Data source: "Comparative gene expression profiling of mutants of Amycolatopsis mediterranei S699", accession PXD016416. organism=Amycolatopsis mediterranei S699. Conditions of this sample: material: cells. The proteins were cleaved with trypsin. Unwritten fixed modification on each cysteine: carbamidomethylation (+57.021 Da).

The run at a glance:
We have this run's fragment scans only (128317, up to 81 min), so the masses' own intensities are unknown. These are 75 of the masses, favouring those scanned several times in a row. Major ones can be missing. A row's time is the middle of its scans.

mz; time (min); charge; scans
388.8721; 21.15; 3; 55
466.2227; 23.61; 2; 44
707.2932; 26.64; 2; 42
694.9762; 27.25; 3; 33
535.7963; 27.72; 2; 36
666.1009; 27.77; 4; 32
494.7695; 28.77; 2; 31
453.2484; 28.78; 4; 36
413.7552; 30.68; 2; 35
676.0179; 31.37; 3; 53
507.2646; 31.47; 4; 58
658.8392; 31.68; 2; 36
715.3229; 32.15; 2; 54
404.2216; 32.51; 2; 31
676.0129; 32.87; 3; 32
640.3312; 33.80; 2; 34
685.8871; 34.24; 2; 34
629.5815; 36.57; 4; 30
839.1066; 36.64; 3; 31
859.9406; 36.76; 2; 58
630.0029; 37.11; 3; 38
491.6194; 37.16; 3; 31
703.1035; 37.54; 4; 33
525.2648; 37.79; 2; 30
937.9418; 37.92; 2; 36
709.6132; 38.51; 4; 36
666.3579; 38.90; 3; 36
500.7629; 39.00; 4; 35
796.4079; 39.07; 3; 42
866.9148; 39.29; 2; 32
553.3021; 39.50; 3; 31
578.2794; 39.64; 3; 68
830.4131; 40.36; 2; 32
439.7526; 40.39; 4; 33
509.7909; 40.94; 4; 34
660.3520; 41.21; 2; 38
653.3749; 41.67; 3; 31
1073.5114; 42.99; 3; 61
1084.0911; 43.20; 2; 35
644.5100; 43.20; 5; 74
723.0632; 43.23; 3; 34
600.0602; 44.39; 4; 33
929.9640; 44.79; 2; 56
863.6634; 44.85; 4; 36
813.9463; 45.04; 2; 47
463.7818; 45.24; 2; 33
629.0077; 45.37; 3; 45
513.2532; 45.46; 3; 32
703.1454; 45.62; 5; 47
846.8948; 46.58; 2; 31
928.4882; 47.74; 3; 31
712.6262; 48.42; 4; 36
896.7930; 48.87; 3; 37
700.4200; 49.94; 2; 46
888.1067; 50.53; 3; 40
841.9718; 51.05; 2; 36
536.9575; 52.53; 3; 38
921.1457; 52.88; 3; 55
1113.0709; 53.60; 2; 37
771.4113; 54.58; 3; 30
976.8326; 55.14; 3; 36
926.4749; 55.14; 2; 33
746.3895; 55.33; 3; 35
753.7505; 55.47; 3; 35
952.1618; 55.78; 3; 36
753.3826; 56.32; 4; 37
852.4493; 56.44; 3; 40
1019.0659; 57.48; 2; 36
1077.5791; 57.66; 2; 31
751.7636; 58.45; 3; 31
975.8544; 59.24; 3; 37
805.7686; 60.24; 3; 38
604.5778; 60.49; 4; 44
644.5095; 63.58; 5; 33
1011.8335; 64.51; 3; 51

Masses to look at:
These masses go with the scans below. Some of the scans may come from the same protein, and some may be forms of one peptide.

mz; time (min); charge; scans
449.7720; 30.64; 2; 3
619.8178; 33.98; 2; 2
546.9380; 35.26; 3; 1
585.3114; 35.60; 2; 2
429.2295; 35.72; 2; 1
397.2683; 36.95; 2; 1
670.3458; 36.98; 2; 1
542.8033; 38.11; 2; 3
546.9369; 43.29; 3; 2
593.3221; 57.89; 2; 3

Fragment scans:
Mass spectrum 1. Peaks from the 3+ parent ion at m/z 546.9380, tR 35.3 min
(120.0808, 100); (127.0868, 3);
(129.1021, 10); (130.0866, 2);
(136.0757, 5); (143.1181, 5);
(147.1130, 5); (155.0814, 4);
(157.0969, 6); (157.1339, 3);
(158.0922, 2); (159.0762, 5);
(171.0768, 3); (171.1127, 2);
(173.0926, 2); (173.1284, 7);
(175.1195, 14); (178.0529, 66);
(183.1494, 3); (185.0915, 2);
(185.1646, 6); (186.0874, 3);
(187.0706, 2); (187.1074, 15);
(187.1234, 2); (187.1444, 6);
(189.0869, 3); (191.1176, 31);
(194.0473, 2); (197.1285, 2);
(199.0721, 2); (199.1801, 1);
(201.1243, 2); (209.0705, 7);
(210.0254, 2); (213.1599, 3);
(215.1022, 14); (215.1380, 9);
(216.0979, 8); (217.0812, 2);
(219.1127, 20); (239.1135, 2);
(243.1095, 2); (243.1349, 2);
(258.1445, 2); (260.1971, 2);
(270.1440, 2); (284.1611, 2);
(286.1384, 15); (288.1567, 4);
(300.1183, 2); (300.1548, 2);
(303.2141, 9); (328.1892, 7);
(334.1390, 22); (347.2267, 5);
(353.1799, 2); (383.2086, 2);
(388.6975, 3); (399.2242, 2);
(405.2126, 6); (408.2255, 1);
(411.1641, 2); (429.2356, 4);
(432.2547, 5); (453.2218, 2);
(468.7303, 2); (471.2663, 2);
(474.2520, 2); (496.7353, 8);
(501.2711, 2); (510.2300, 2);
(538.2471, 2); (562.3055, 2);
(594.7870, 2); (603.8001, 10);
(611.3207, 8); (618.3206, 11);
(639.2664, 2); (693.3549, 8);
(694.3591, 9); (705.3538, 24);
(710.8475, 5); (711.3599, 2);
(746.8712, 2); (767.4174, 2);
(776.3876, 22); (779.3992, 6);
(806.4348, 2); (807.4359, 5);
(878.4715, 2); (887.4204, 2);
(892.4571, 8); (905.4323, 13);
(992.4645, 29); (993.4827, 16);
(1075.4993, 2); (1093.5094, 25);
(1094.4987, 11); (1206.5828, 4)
Assigned peaks:
120.08 → imm F
158.09 → y1-NH3
159.08 → internal AS
171.08 → internal TS-H2O
175.12 → y1
185.16 → internal VL-CO
187.07 → internal AD
187.11 → internal DV-CO
187.14 → internal LT-CO
189.09 → internal TS
191.12 → a2
197.13 → internal LT-H2O
199.07 → internal SE-H2O
213.16 → internal VL
215.10 → internal DV
215.14 → internal LT
217.08 → internal SE
219.11 → b2
258.14 → internal EK
286.14 → internal ADV
303.21 → y2
328.19 → internal DVL
334.14 → b3
353.18 → y6²⁺
388.70 → y7²⁺
399.22 → internal ADVL
429.24 → internal DVLT
432.25 → y3
453.22 → y8²⁺
496.74 → y9²⁺
538.25 → y10-H2O²⁺
603.80 → y11²⁺
618.32 → y5
705.35 → y6
710.85 → y13²⁺
776.39 → y7
887.42 → y8-H2O
905.43 → y8
992.46 → y9
1075.50 → y10-H2O
1093.51 → y10
1206.58 → y11
Sequences that fit:
1) FADVLTSEASADEKR, probability 0.99
From: Carnitine O-acetyltransferase (RAM_35440, A0A9R0P3K1)

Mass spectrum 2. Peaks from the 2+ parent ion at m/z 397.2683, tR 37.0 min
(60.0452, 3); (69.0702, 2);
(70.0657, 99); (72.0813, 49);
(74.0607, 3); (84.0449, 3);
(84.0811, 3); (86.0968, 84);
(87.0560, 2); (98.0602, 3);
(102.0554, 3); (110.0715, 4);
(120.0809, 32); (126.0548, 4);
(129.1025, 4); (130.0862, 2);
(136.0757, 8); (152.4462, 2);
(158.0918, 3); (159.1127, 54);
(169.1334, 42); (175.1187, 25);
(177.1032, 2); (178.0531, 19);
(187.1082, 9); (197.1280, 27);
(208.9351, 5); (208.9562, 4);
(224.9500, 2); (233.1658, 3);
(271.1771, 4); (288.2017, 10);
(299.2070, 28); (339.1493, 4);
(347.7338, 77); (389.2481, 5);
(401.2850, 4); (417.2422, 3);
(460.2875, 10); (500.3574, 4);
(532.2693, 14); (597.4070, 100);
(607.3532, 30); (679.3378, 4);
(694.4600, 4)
Assigned peaks:
70.07 → imm P
72.08 → imm V
86.10 → imm L/I
158.09 → y1-NH3
169.13 → a2
175.12 → y1
197.13 → b2
271.18 → y2-NH3
288.20 → y2
299.21 → y5²⁺
347.73 → y6²⁺
401.29 → y3
500.36 → y4
597.41 → y5
694.46 → y6
Sequences that fit:
1) VPPVLLR, probability 0.99
From: Carnitine O-acetyltransferase (RAM_35440, A0A9R0P3K1)

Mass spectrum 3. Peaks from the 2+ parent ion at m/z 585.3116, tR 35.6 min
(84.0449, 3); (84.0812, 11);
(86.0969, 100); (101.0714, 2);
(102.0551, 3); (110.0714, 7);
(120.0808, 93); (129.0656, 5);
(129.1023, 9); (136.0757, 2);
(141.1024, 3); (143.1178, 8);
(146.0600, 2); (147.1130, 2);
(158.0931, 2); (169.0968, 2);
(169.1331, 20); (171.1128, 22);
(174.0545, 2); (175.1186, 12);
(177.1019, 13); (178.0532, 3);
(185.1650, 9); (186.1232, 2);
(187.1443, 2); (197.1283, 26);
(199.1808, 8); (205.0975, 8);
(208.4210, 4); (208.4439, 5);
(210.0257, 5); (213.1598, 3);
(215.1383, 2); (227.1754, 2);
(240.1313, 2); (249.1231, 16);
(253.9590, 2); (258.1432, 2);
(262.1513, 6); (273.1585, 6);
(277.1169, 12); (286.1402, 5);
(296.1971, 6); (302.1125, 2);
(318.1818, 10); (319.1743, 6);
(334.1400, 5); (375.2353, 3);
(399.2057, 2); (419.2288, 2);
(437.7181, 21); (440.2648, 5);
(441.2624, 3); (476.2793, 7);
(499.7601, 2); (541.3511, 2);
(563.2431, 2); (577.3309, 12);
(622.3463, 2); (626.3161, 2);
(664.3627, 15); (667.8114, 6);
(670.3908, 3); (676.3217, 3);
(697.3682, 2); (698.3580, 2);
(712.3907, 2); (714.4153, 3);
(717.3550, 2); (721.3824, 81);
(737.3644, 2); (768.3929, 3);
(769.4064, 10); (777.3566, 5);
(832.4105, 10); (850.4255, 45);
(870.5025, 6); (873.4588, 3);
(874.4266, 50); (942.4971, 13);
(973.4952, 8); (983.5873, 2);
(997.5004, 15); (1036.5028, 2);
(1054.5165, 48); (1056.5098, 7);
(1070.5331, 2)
Assigned peaks:
84.04 → imm E-H2O
86.10 → imm L/I
102.06 → imm E
158.09 → y1-NH3
169.13 → a2
175.12 → y1
197.13 → b2
296.20 → b3
319.17 → y3
375.24 → b4-H2O
437.72 → y8²⁺
563.24 → y5
676.32 → y6
874.43 → y8
973.50 → y9
Sequences that fit:
1) VPVPTLEDSGR, probability 0.99
From: Carnitine O-acetyltransferase (RAM_35440, A0A9R0P3K1)
Likely also present: IGFEGSTTISR/2 at m/z 584.30, with b2 171.11, y2 262.15, b3 318.18, y4 476.28, y5 577.33, y6 664.36, y7 721.38, y8 850.43, y9 997.50, y10 1054.52

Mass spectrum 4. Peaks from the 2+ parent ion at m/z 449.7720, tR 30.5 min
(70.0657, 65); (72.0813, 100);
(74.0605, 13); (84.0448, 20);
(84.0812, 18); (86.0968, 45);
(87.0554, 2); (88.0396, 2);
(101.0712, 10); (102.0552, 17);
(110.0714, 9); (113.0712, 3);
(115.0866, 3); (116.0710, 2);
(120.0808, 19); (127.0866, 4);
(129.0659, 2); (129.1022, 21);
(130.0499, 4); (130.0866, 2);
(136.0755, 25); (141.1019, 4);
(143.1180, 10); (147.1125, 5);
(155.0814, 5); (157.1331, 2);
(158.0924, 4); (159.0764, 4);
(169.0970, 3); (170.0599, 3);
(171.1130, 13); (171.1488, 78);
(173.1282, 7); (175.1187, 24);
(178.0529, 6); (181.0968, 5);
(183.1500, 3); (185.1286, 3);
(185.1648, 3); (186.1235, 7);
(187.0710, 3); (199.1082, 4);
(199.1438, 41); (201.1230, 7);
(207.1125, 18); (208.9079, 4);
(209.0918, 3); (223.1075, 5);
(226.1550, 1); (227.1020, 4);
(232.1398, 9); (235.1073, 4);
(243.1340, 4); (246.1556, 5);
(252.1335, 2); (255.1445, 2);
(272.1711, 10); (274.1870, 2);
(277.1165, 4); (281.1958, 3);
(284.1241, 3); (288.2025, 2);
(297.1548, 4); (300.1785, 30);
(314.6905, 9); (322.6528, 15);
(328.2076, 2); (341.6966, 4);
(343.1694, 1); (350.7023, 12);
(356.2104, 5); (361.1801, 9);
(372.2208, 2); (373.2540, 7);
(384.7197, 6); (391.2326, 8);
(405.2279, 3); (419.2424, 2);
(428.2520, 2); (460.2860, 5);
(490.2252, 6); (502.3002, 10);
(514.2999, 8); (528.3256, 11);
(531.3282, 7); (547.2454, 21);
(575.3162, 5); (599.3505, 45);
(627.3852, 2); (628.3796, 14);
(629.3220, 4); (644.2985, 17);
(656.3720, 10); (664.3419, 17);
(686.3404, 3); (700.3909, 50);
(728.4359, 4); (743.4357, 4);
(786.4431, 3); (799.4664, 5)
Assigned peaks:
70.07 → imm P
72.08 → imm V
74.06 → imm T
84.04 → imm E-H2O
102.06 → imm E
158.09 → y1-NH3
171.15 → a2
173.13 → internal VT-CO
175.12 → y1
181.10 → internal TP-H2O
199.11 → internal TP
199.14 → b2
201.12 → internal VT
209.09 → internal PE-H2O
227.10 → internal PE
274.19 → y2
300.18 → y5²⁺
341.70 → y6-H2O²⁺
350.70 → y6²⁺
373.25 → y3
391.23 → y7-H2O²⁺
502.30 → y4
599.35 → y5
700.39 → y6
799.47 → y7
Sequences that fit:
1) VVTPEVVR, probability 0.99
From: Carnitine O-acetyltransferase (RAM_35440, A0A9R0P3K1)
Likely also present: IGTPALATR/2 at m/z 450.27, with b2 171.11, y4 460.29, y5 531.33, y6 628.38, y8 786.44

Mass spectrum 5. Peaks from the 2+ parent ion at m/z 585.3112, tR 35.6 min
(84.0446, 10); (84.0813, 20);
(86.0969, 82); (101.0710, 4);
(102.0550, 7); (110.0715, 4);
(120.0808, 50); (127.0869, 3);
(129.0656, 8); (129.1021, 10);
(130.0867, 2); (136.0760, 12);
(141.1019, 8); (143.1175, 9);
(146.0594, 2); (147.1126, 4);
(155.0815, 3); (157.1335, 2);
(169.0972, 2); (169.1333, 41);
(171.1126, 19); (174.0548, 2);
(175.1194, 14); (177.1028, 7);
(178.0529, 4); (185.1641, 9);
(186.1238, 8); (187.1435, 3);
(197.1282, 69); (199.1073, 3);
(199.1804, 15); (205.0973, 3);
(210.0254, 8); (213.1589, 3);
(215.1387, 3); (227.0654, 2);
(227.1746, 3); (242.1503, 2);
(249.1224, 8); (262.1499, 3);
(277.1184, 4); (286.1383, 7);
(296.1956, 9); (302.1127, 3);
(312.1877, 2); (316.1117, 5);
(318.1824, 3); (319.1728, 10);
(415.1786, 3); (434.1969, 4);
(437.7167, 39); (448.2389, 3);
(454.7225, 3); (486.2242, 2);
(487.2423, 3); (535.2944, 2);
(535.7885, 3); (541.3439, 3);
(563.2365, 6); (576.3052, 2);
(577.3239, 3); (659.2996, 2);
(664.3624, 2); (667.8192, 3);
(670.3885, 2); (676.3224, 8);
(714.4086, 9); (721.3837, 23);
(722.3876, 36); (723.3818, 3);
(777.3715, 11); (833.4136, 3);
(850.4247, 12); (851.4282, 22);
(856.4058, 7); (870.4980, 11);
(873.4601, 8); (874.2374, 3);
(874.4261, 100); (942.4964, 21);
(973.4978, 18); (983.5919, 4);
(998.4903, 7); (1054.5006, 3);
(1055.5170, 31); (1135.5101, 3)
Same precursor as scan 3 and at about the same time. The peaks in common include scan 3's b3, y1, y3, y5, y6, y8, y8²⁺ and y9.
Assigned peaks:
84.04 → imm E-H2O
86.10 → imm L/I
102.06 → imm E
169.13 → a2
175.12 → y1
187.14 → internal TL-CO
197.13 → b2
199.11 → internal PT
215.14 → internal TL
296.20 → b3
319.17 → y3
434.20 → y4
437.72 → y8²⁺
487.24 → y9²⁺
563.24 → y5
576.31 → precursor-H2O²⁺
659.30 → y6-NH3
676.32 → y6
777.37 → y7
856.41 → y8-H2O
874.43 → y8
973.50 → y9
Sequences that fit:
1) VPVPTLEDSGR, probability 0.99
From: Carnitine O-acetyltransferase (RAM_35440, A0A9R0P3K1)
Likely also present: IGFEGSTTISR/2 at m/z 584.30, with b2 171.11, y2 262.15, b3 318.18, y6 664.36, y7 721.38, y8 850.42

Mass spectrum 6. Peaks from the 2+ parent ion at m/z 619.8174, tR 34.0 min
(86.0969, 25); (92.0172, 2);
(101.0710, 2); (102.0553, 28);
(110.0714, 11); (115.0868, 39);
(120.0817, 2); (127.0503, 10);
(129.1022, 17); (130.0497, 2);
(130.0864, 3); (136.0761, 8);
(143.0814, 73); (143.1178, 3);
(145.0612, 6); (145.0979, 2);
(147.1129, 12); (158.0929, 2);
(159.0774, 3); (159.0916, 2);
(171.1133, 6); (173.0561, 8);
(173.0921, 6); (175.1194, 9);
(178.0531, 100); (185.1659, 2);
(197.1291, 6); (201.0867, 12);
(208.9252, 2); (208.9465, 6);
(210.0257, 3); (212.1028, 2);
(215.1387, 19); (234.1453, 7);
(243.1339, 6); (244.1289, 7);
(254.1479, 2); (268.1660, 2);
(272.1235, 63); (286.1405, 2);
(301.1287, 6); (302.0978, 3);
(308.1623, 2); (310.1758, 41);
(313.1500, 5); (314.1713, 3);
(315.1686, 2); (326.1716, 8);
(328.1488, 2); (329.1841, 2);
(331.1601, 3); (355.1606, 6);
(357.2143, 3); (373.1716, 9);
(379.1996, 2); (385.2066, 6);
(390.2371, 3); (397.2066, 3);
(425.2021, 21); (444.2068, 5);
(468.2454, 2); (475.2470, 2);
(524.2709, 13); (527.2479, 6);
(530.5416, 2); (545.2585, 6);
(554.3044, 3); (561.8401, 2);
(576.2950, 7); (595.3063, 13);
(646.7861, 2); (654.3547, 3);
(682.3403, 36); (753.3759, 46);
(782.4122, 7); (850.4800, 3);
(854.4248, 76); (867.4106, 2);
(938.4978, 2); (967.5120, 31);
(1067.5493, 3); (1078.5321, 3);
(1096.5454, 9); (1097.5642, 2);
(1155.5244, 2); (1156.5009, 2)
Assigned peaks:
86.10 → imm L/I
102.06 → imm E
115.09 → a2
129.10 → y1-H2O
130.09 → y1-NH3
136.08 → imm Y
143.08 → b2
145.10 → internal TA-CO
147.11 → y1
159.08 → internal AS
173.09 → internal TA
197.13 → internal LT-H2O
201.09 → internal AE
215.14 → internal LT
243.13 → internal EL
244.13 → a3
272.12 → b3
286.14 → internal AVD
310.18 → y2
314.17 → internal AEL
329.18 → internal ASAV
331.16 → internal TASA
357.21 → a4
373.17 → internal SAVD
385.21 → b4
425.20 → y3
468.25 → b5-H2O
524.27 → y4
595.31 → y5
682.34 → y6
753.38 → y7
854.42 → y8
967.51 → y9
1078.53 → y10-H2O
1096.55 → y10
Sequences that fit:
1) AAELTASAVDYK, probability 0.99
From: Carnitine O-acetyltransferase (RAM_35440, A0A9R0P3K1)
Likely also present: VAEGVDLEIHR/2 at m/z 619.33, with b2 171.11, y1 175.12, y4 554.30, y6 782.41, y8 938.50, y9 1067.55

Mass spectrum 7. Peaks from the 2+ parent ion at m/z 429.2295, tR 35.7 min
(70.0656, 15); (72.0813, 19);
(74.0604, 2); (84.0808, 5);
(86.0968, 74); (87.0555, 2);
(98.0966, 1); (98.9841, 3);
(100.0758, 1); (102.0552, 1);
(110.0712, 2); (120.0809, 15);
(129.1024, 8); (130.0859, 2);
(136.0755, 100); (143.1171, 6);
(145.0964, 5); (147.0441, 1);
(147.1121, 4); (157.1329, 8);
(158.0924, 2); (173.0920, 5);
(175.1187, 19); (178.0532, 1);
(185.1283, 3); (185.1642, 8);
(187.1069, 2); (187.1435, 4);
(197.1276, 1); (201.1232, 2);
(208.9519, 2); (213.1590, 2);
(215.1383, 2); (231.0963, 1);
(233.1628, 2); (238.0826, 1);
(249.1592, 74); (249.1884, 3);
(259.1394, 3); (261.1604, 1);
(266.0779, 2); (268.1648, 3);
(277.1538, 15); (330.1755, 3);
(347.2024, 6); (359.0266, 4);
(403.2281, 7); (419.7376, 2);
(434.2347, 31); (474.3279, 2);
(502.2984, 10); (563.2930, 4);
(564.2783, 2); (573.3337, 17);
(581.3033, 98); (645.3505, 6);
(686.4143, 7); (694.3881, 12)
Assigned peaks:
74.06 → imm T
86.10 → imm L/I
120.08 → imm F
136.08 → imm Y
145.10 → internal AT-CO
158.09 → y1-NH3
173.09 → internal AT
175.12 → y1
233.16 → internal LF-CO
249.16 → a2
261.16 → internal LF
277.15 → b2
330.18 → y3-NH3
347.20 → y3
434.23 → y4
563.29 → y5-H2O
564.28 → b5-H2O
581.30 → y5
694.39 → y6
Sequences that fit:
1) YLFSATR, probability 0.99
From: Carnitine O-acetyltransferase (RAM_35440, A0A9R0P3K1)

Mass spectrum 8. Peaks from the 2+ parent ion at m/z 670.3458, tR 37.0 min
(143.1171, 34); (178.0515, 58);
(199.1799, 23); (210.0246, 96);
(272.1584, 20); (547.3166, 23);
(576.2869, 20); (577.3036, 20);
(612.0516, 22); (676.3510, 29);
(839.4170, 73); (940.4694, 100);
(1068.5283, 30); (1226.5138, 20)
Assigned peaks:
143.12 → a2
272.16 → b3
547.32 → y5
576.29 → y11-H2O²⁺
676.35 → y6
839.42 → y7
940.47 → y8
1068.53 → y10
Sequences that fit:
1) GLTGATYESIATR, probability 0.90
From: Carnitine O-acetyltransferase (RAM_35440, A0A9R0P3K1)

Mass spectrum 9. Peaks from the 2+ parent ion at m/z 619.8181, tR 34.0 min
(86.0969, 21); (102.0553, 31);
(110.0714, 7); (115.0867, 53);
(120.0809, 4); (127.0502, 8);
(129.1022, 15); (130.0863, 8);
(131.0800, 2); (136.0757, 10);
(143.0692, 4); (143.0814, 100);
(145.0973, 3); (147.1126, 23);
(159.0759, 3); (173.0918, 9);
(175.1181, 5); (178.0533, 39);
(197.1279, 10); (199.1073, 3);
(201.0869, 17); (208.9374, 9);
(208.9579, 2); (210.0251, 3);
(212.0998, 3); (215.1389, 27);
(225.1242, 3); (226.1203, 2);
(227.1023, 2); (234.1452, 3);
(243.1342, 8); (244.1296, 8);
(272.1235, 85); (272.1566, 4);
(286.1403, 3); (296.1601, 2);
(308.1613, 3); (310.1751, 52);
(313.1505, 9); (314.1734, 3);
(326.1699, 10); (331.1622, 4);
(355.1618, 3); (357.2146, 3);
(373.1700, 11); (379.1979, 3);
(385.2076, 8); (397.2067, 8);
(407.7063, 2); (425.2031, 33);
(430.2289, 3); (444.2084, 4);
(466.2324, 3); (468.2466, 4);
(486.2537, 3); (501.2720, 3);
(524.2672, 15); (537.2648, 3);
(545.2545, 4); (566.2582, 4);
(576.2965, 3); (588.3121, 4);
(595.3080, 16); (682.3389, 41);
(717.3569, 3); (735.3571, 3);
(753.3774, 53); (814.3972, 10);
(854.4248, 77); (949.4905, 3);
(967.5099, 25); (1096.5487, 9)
Same precursor as scan 6 and at about the same time. Shared peaks include that scan's y3, y4, y5, y6, y7, y8, y9 and y10.
Assigned peaks:
86.10 → imm L/I
102.06 → imm E
115.09 → a2
129.10 → y1-H2O
130.09 → y1-NH3
131.08 → internal AS-CO
136.08 → imm Y
143.08 → b2
145.10 → internal TA-CO
147.11 → y1
159.08 → internal AS
173.09 → internal TA
197.13 → internal LT-H2O
201.09 → internal AE
215.14 → internal LT
225.12 → internal EL-H2O
243.13 → internal EL
244.13 → a3
272.12 → b3
286.14 → internal AVD
296.16 → internal AEL-H2O
310.18 → y2
314.17 → internal AEL
331.16 → internal TASA
357.21 → a4
373.17 → internal SAVD
385.21 → b4
425.20 → y3
468.25 → b5-H2O
486.25 → b5
524.27 → y4
595.31 → y5
682.34 → y6
753.38 → y7
854.42 → y8
949.49 → y9-H2O
967.51 → y9
1096.55 → y10
Sequences that fit:
1) AAELTASAVDYK, probability 0.99
From: Carnitine O-acetyltransferase (RAM_35440, A0A9R0P3K1)

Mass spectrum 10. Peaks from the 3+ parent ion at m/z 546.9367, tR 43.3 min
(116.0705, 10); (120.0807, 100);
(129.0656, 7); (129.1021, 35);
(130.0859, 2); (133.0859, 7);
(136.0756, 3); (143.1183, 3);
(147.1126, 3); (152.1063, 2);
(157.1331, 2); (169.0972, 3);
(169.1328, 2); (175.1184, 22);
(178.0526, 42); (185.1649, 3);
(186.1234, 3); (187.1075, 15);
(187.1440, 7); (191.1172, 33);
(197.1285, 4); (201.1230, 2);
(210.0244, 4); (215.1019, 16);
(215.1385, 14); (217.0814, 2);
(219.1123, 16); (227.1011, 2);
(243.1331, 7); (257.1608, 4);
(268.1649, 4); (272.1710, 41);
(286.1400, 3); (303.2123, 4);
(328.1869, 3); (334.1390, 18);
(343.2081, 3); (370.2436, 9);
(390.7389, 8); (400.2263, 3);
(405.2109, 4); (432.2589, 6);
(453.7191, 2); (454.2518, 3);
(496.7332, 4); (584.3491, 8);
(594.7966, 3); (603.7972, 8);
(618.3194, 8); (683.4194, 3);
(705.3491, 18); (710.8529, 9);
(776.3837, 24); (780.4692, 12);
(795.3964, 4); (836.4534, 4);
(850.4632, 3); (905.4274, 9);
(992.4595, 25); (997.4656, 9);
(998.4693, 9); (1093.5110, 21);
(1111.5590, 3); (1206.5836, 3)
Same precursor as scan 1, but 8 min later. Recurring here: scan 1's y7, y8, y9, y9²⁺, y10, y11, y11²⁺ and y13²⁺.
Assigned peaks:
120.08 → imm F
175.12 → y1
187.11 → internal DV-CO
187.14 → internal LT-CO
191.12 → a2
197.13 → internal LT-H2O
215.10 → internal DV
215.14 → internal LT
217.08 → internal SE
219.11 → b2
286.14 → internal ADV
303.21 → y2
328.19 → internal DVL
334.14 → b3
432.26 → y3
496.73 → y9²⁺
594.80 → y11-H2O²⁺
603.80 → y11²⁺
618.32 → y5
705.35 → y6
710.85 → y13²⁺
776.38 → y7
905.43 → y8
992.46 → y9
1093.51 → y10
1206.58 → y11
Sequences that fit:
1) FADVLTSEASADEKR, probability 0.99
From: Carnitine O-acetyltransferase (RAM_35440, A0A9R0P3K1)

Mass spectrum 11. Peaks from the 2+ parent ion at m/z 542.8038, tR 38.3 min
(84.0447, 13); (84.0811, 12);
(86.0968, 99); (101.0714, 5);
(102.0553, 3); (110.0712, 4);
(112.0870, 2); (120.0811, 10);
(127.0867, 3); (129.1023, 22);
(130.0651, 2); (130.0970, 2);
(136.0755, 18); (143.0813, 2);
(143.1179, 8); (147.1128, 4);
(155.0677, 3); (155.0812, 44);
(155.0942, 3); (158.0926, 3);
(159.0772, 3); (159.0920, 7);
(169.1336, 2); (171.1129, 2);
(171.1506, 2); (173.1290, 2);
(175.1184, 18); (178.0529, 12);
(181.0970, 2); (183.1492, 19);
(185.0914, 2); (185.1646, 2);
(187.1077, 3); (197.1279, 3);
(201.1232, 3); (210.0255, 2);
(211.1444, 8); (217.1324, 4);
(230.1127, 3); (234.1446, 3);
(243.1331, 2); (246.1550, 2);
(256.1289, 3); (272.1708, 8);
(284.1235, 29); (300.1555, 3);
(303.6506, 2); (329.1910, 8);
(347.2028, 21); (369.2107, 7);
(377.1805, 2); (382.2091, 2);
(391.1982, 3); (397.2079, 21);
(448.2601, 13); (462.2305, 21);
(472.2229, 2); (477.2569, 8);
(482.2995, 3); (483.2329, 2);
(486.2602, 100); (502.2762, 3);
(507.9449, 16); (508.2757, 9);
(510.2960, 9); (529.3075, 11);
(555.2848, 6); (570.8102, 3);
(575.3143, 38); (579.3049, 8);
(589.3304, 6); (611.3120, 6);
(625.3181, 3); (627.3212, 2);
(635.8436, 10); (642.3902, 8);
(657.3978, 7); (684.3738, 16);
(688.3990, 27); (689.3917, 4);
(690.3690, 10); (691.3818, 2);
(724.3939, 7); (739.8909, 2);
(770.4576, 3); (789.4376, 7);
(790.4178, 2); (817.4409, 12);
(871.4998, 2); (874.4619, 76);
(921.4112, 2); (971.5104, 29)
Assigned peaks:
84.04 → imm E-H2O
86.10 → imm L/I
102.06 → imm E
112.09 → imm R-NH3
127.09 → internal PG-CO
155.08 → internal PG
158.09 → y1-NH3
175.12 → y1
183.15 → a2
211.14 → b2
243.13 → internal EL
246.16 → y2
284.12 → internal PGE
300.16 → internal GEL
329.19 → y3-H2O
347.20 → y3
369.21 → a4
397.21 → b4
462.23 → y4
477.26 → y9-H2O²⁺
482.30 → a5
486.26 → y9²⁺
510.30 → b5
575.31 → y5
625.32 → internal PGELLD
688.40 → y6
817.44 → y7
874.46 → y8
971.51 → y9
Sequences that fit:
1) IPGELLDTAR, probability 0.99
From: Carnitine O-acetyltransferase (RAM_35440, A0A9R0P3K1)

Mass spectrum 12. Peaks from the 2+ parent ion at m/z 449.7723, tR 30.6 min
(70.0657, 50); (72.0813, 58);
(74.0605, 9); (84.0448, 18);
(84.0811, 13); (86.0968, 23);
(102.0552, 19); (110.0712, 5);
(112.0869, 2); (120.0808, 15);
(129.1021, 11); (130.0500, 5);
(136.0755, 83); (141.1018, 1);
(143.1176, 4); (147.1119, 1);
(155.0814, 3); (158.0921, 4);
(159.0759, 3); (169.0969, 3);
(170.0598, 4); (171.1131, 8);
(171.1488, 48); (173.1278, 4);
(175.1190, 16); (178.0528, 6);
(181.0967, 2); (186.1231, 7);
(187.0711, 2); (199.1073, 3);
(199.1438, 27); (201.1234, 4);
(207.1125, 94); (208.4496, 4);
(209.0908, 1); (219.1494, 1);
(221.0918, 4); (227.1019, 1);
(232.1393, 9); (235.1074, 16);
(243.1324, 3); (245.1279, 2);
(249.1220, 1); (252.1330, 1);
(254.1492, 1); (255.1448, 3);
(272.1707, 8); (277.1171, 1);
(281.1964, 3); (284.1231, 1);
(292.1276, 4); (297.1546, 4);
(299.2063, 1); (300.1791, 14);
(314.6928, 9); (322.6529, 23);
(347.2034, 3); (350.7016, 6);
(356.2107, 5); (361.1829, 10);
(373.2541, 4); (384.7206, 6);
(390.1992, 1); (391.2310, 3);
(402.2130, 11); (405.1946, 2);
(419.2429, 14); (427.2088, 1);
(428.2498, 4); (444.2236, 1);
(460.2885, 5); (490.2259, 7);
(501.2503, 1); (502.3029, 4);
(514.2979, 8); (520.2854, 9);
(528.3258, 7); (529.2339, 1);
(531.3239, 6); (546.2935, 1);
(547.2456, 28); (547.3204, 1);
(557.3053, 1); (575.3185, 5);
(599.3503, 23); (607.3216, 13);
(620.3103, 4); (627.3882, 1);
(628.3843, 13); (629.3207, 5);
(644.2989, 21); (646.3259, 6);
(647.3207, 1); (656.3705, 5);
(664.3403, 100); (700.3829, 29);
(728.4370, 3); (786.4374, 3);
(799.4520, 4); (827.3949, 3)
The same precursor as scan 4 and at about the same time. Shared peaks include scan 4's b2, y1, y3, y4, y5, y5²⁺ and y6²⁺.
Assigned peaks:
70.07 → imm P
72.08 → imm V
74.06 → imm T
84.04 → imm E-H2O
102.06 → imm E
112.09 → imm R-NH3
158.09 → y1-NH3
171.15 → a2
175.12 → y1
199.14 → b2
300.18 → y5²⁺
350.70 → y6²⁺
373.25 → y3
391.23 → y7-H2O²⁺
502.30 → y4
599.35 → y5
Sequences that fit:
1) VVTPEVVR, probability 0.98
From: Carnitine O-acetyltransferase (RAM_35440, A0A9R0P3K1)
Likely also present: AYGSTPFR/2 at m/z 449.73, with b2 235.11, b3 292.13, y3 419.24, y4 520.29, y5 607.32, y6 664.34

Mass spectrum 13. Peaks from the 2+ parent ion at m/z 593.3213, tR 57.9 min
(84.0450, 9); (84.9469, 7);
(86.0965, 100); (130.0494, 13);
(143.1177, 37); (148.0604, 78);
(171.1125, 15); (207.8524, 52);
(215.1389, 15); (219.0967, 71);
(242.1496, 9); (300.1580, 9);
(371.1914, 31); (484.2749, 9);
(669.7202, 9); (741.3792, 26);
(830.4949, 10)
Assigned peaks:
84.05 → imm E-H2O
86.10 → imm L/I
130.05 → y1-H2O
143.12 → a2
148.06 → y1
171.11 → b2
219.10 → y2
242.15 → b3
371.19 → b4
484.27 → b5
741.38 → b7
Sequences that fit:
1) AVAELQELLAE, probability 0.99
From: Carnitine O-acetyltransferase (RAM_35440, A0A9R0P3K1)

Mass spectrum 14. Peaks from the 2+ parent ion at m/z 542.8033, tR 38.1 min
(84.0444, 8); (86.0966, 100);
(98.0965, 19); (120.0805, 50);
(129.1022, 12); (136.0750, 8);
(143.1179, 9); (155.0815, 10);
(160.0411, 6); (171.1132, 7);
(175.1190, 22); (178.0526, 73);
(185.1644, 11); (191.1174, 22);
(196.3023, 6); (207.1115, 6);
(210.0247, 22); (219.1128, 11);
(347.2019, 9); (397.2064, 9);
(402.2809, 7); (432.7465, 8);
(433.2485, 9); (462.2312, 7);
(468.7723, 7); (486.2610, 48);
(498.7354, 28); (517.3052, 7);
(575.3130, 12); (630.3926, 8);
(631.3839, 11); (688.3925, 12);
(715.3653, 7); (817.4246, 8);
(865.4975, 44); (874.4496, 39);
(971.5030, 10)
Same precursor as scan 11 and at about the same time. Shared peaks include scan 11's y1, y3, y4, y5, y6, y8, y9 and y9²⁺.
Assigned peaks:
84.04 → imm E-H2O
86.10 → imm L/I
175.12 → y1
347.20 → y3
397.21 → b4
462.23 → y4
486.26 → y9²⁺
575.31 → y5
688.39 → y6
874.45 → y8
971.50 → y9
Sequences that fit:
1) IPGELLDTAR, probability 0.99
From: Carnitine O-acetyltransferase (RAM_35440, A0A9R0P3K1)

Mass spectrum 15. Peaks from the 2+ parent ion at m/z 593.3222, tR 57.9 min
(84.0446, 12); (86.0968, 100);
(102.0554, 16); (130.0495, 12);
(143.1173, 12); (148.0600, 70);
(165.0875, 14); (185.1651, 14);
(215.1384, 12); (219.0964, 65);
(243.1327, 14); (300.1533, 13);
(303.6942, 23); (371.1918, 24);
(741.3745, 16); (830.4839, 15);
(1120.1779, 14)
Same precursor as scan 13 and at about the same time. The peaks in common include scan 13's b4, b7, y1 and y2.
Assigned peaks:
84.04 → imm E-H2O
86.10 → imm L/I
102.06 → imm E
130.05 → y1-H2O
143.12 → a2
148.06 → y1
215.14 → internal EL-CO
219.10 → y2
243.13 → internal EL
300.15 → internal VAE
371.19 → b4
741.37 → b7
Sequences that fit:
1) AVAELQELLAE, probability 0.90
From: Carnitine O-acetyltransferase (RAM_35440, A0A9R0P3K1)

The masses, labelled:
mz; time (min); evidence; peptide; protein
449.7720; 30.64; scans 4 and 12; VVTPEVVR; Carnitine O-acetyltransferase (A0A9R0P3K1)
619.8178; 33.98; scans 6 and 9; AAELTASAVDYK; Carnitine O-acetyltransferase (A0A9R0P3K1)
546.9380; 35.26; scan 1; FADVLTSEASADEKR; Carnitine O-acetyltransferase (A0A9R0P3K1)
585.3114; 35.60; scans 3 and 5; VPVPTLEDSGR; Carnitine O-acetyltransferase (A0A9R0P3K1)
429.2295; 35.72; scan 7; YLFSATR; Carnitine O-acetyltransferase (A0A9R0P3K1)
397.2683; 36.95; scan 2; VPPVLLR; Carnitine O-acetyltransferase (A0A9R0P3K1)
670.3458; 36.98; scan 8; GLTGATYESIATR; Carnitine O-acetyltransferase (A0A9R0P3K1)
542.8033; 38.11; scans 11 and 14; IPGELLDTAR; Carnitine O-acetyltransferase (A0A9R0P3K1)
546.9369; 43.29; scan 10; FADVLTSEASADEKR; Carnitine O-acetyltransferase (A0A9R0P3K1)
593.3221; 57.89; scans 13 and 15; AVAELQELLAE; Carnitine O-acetyltransferase (A0A9R0P3K1)

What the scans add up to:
- Scans 1, 2, 3, 4, 5, 6, 7, 8, 9, 10, 11, 12, 13, 14 and 15: 9 peptides of Carnitine O-acetyltransferase (RAM_35440, A0A9R0P3K1). These scans cover residues 20-30, 116-127, 135-141, 152-168, 403-415, 427-449 and 566-576 of its 576 residues.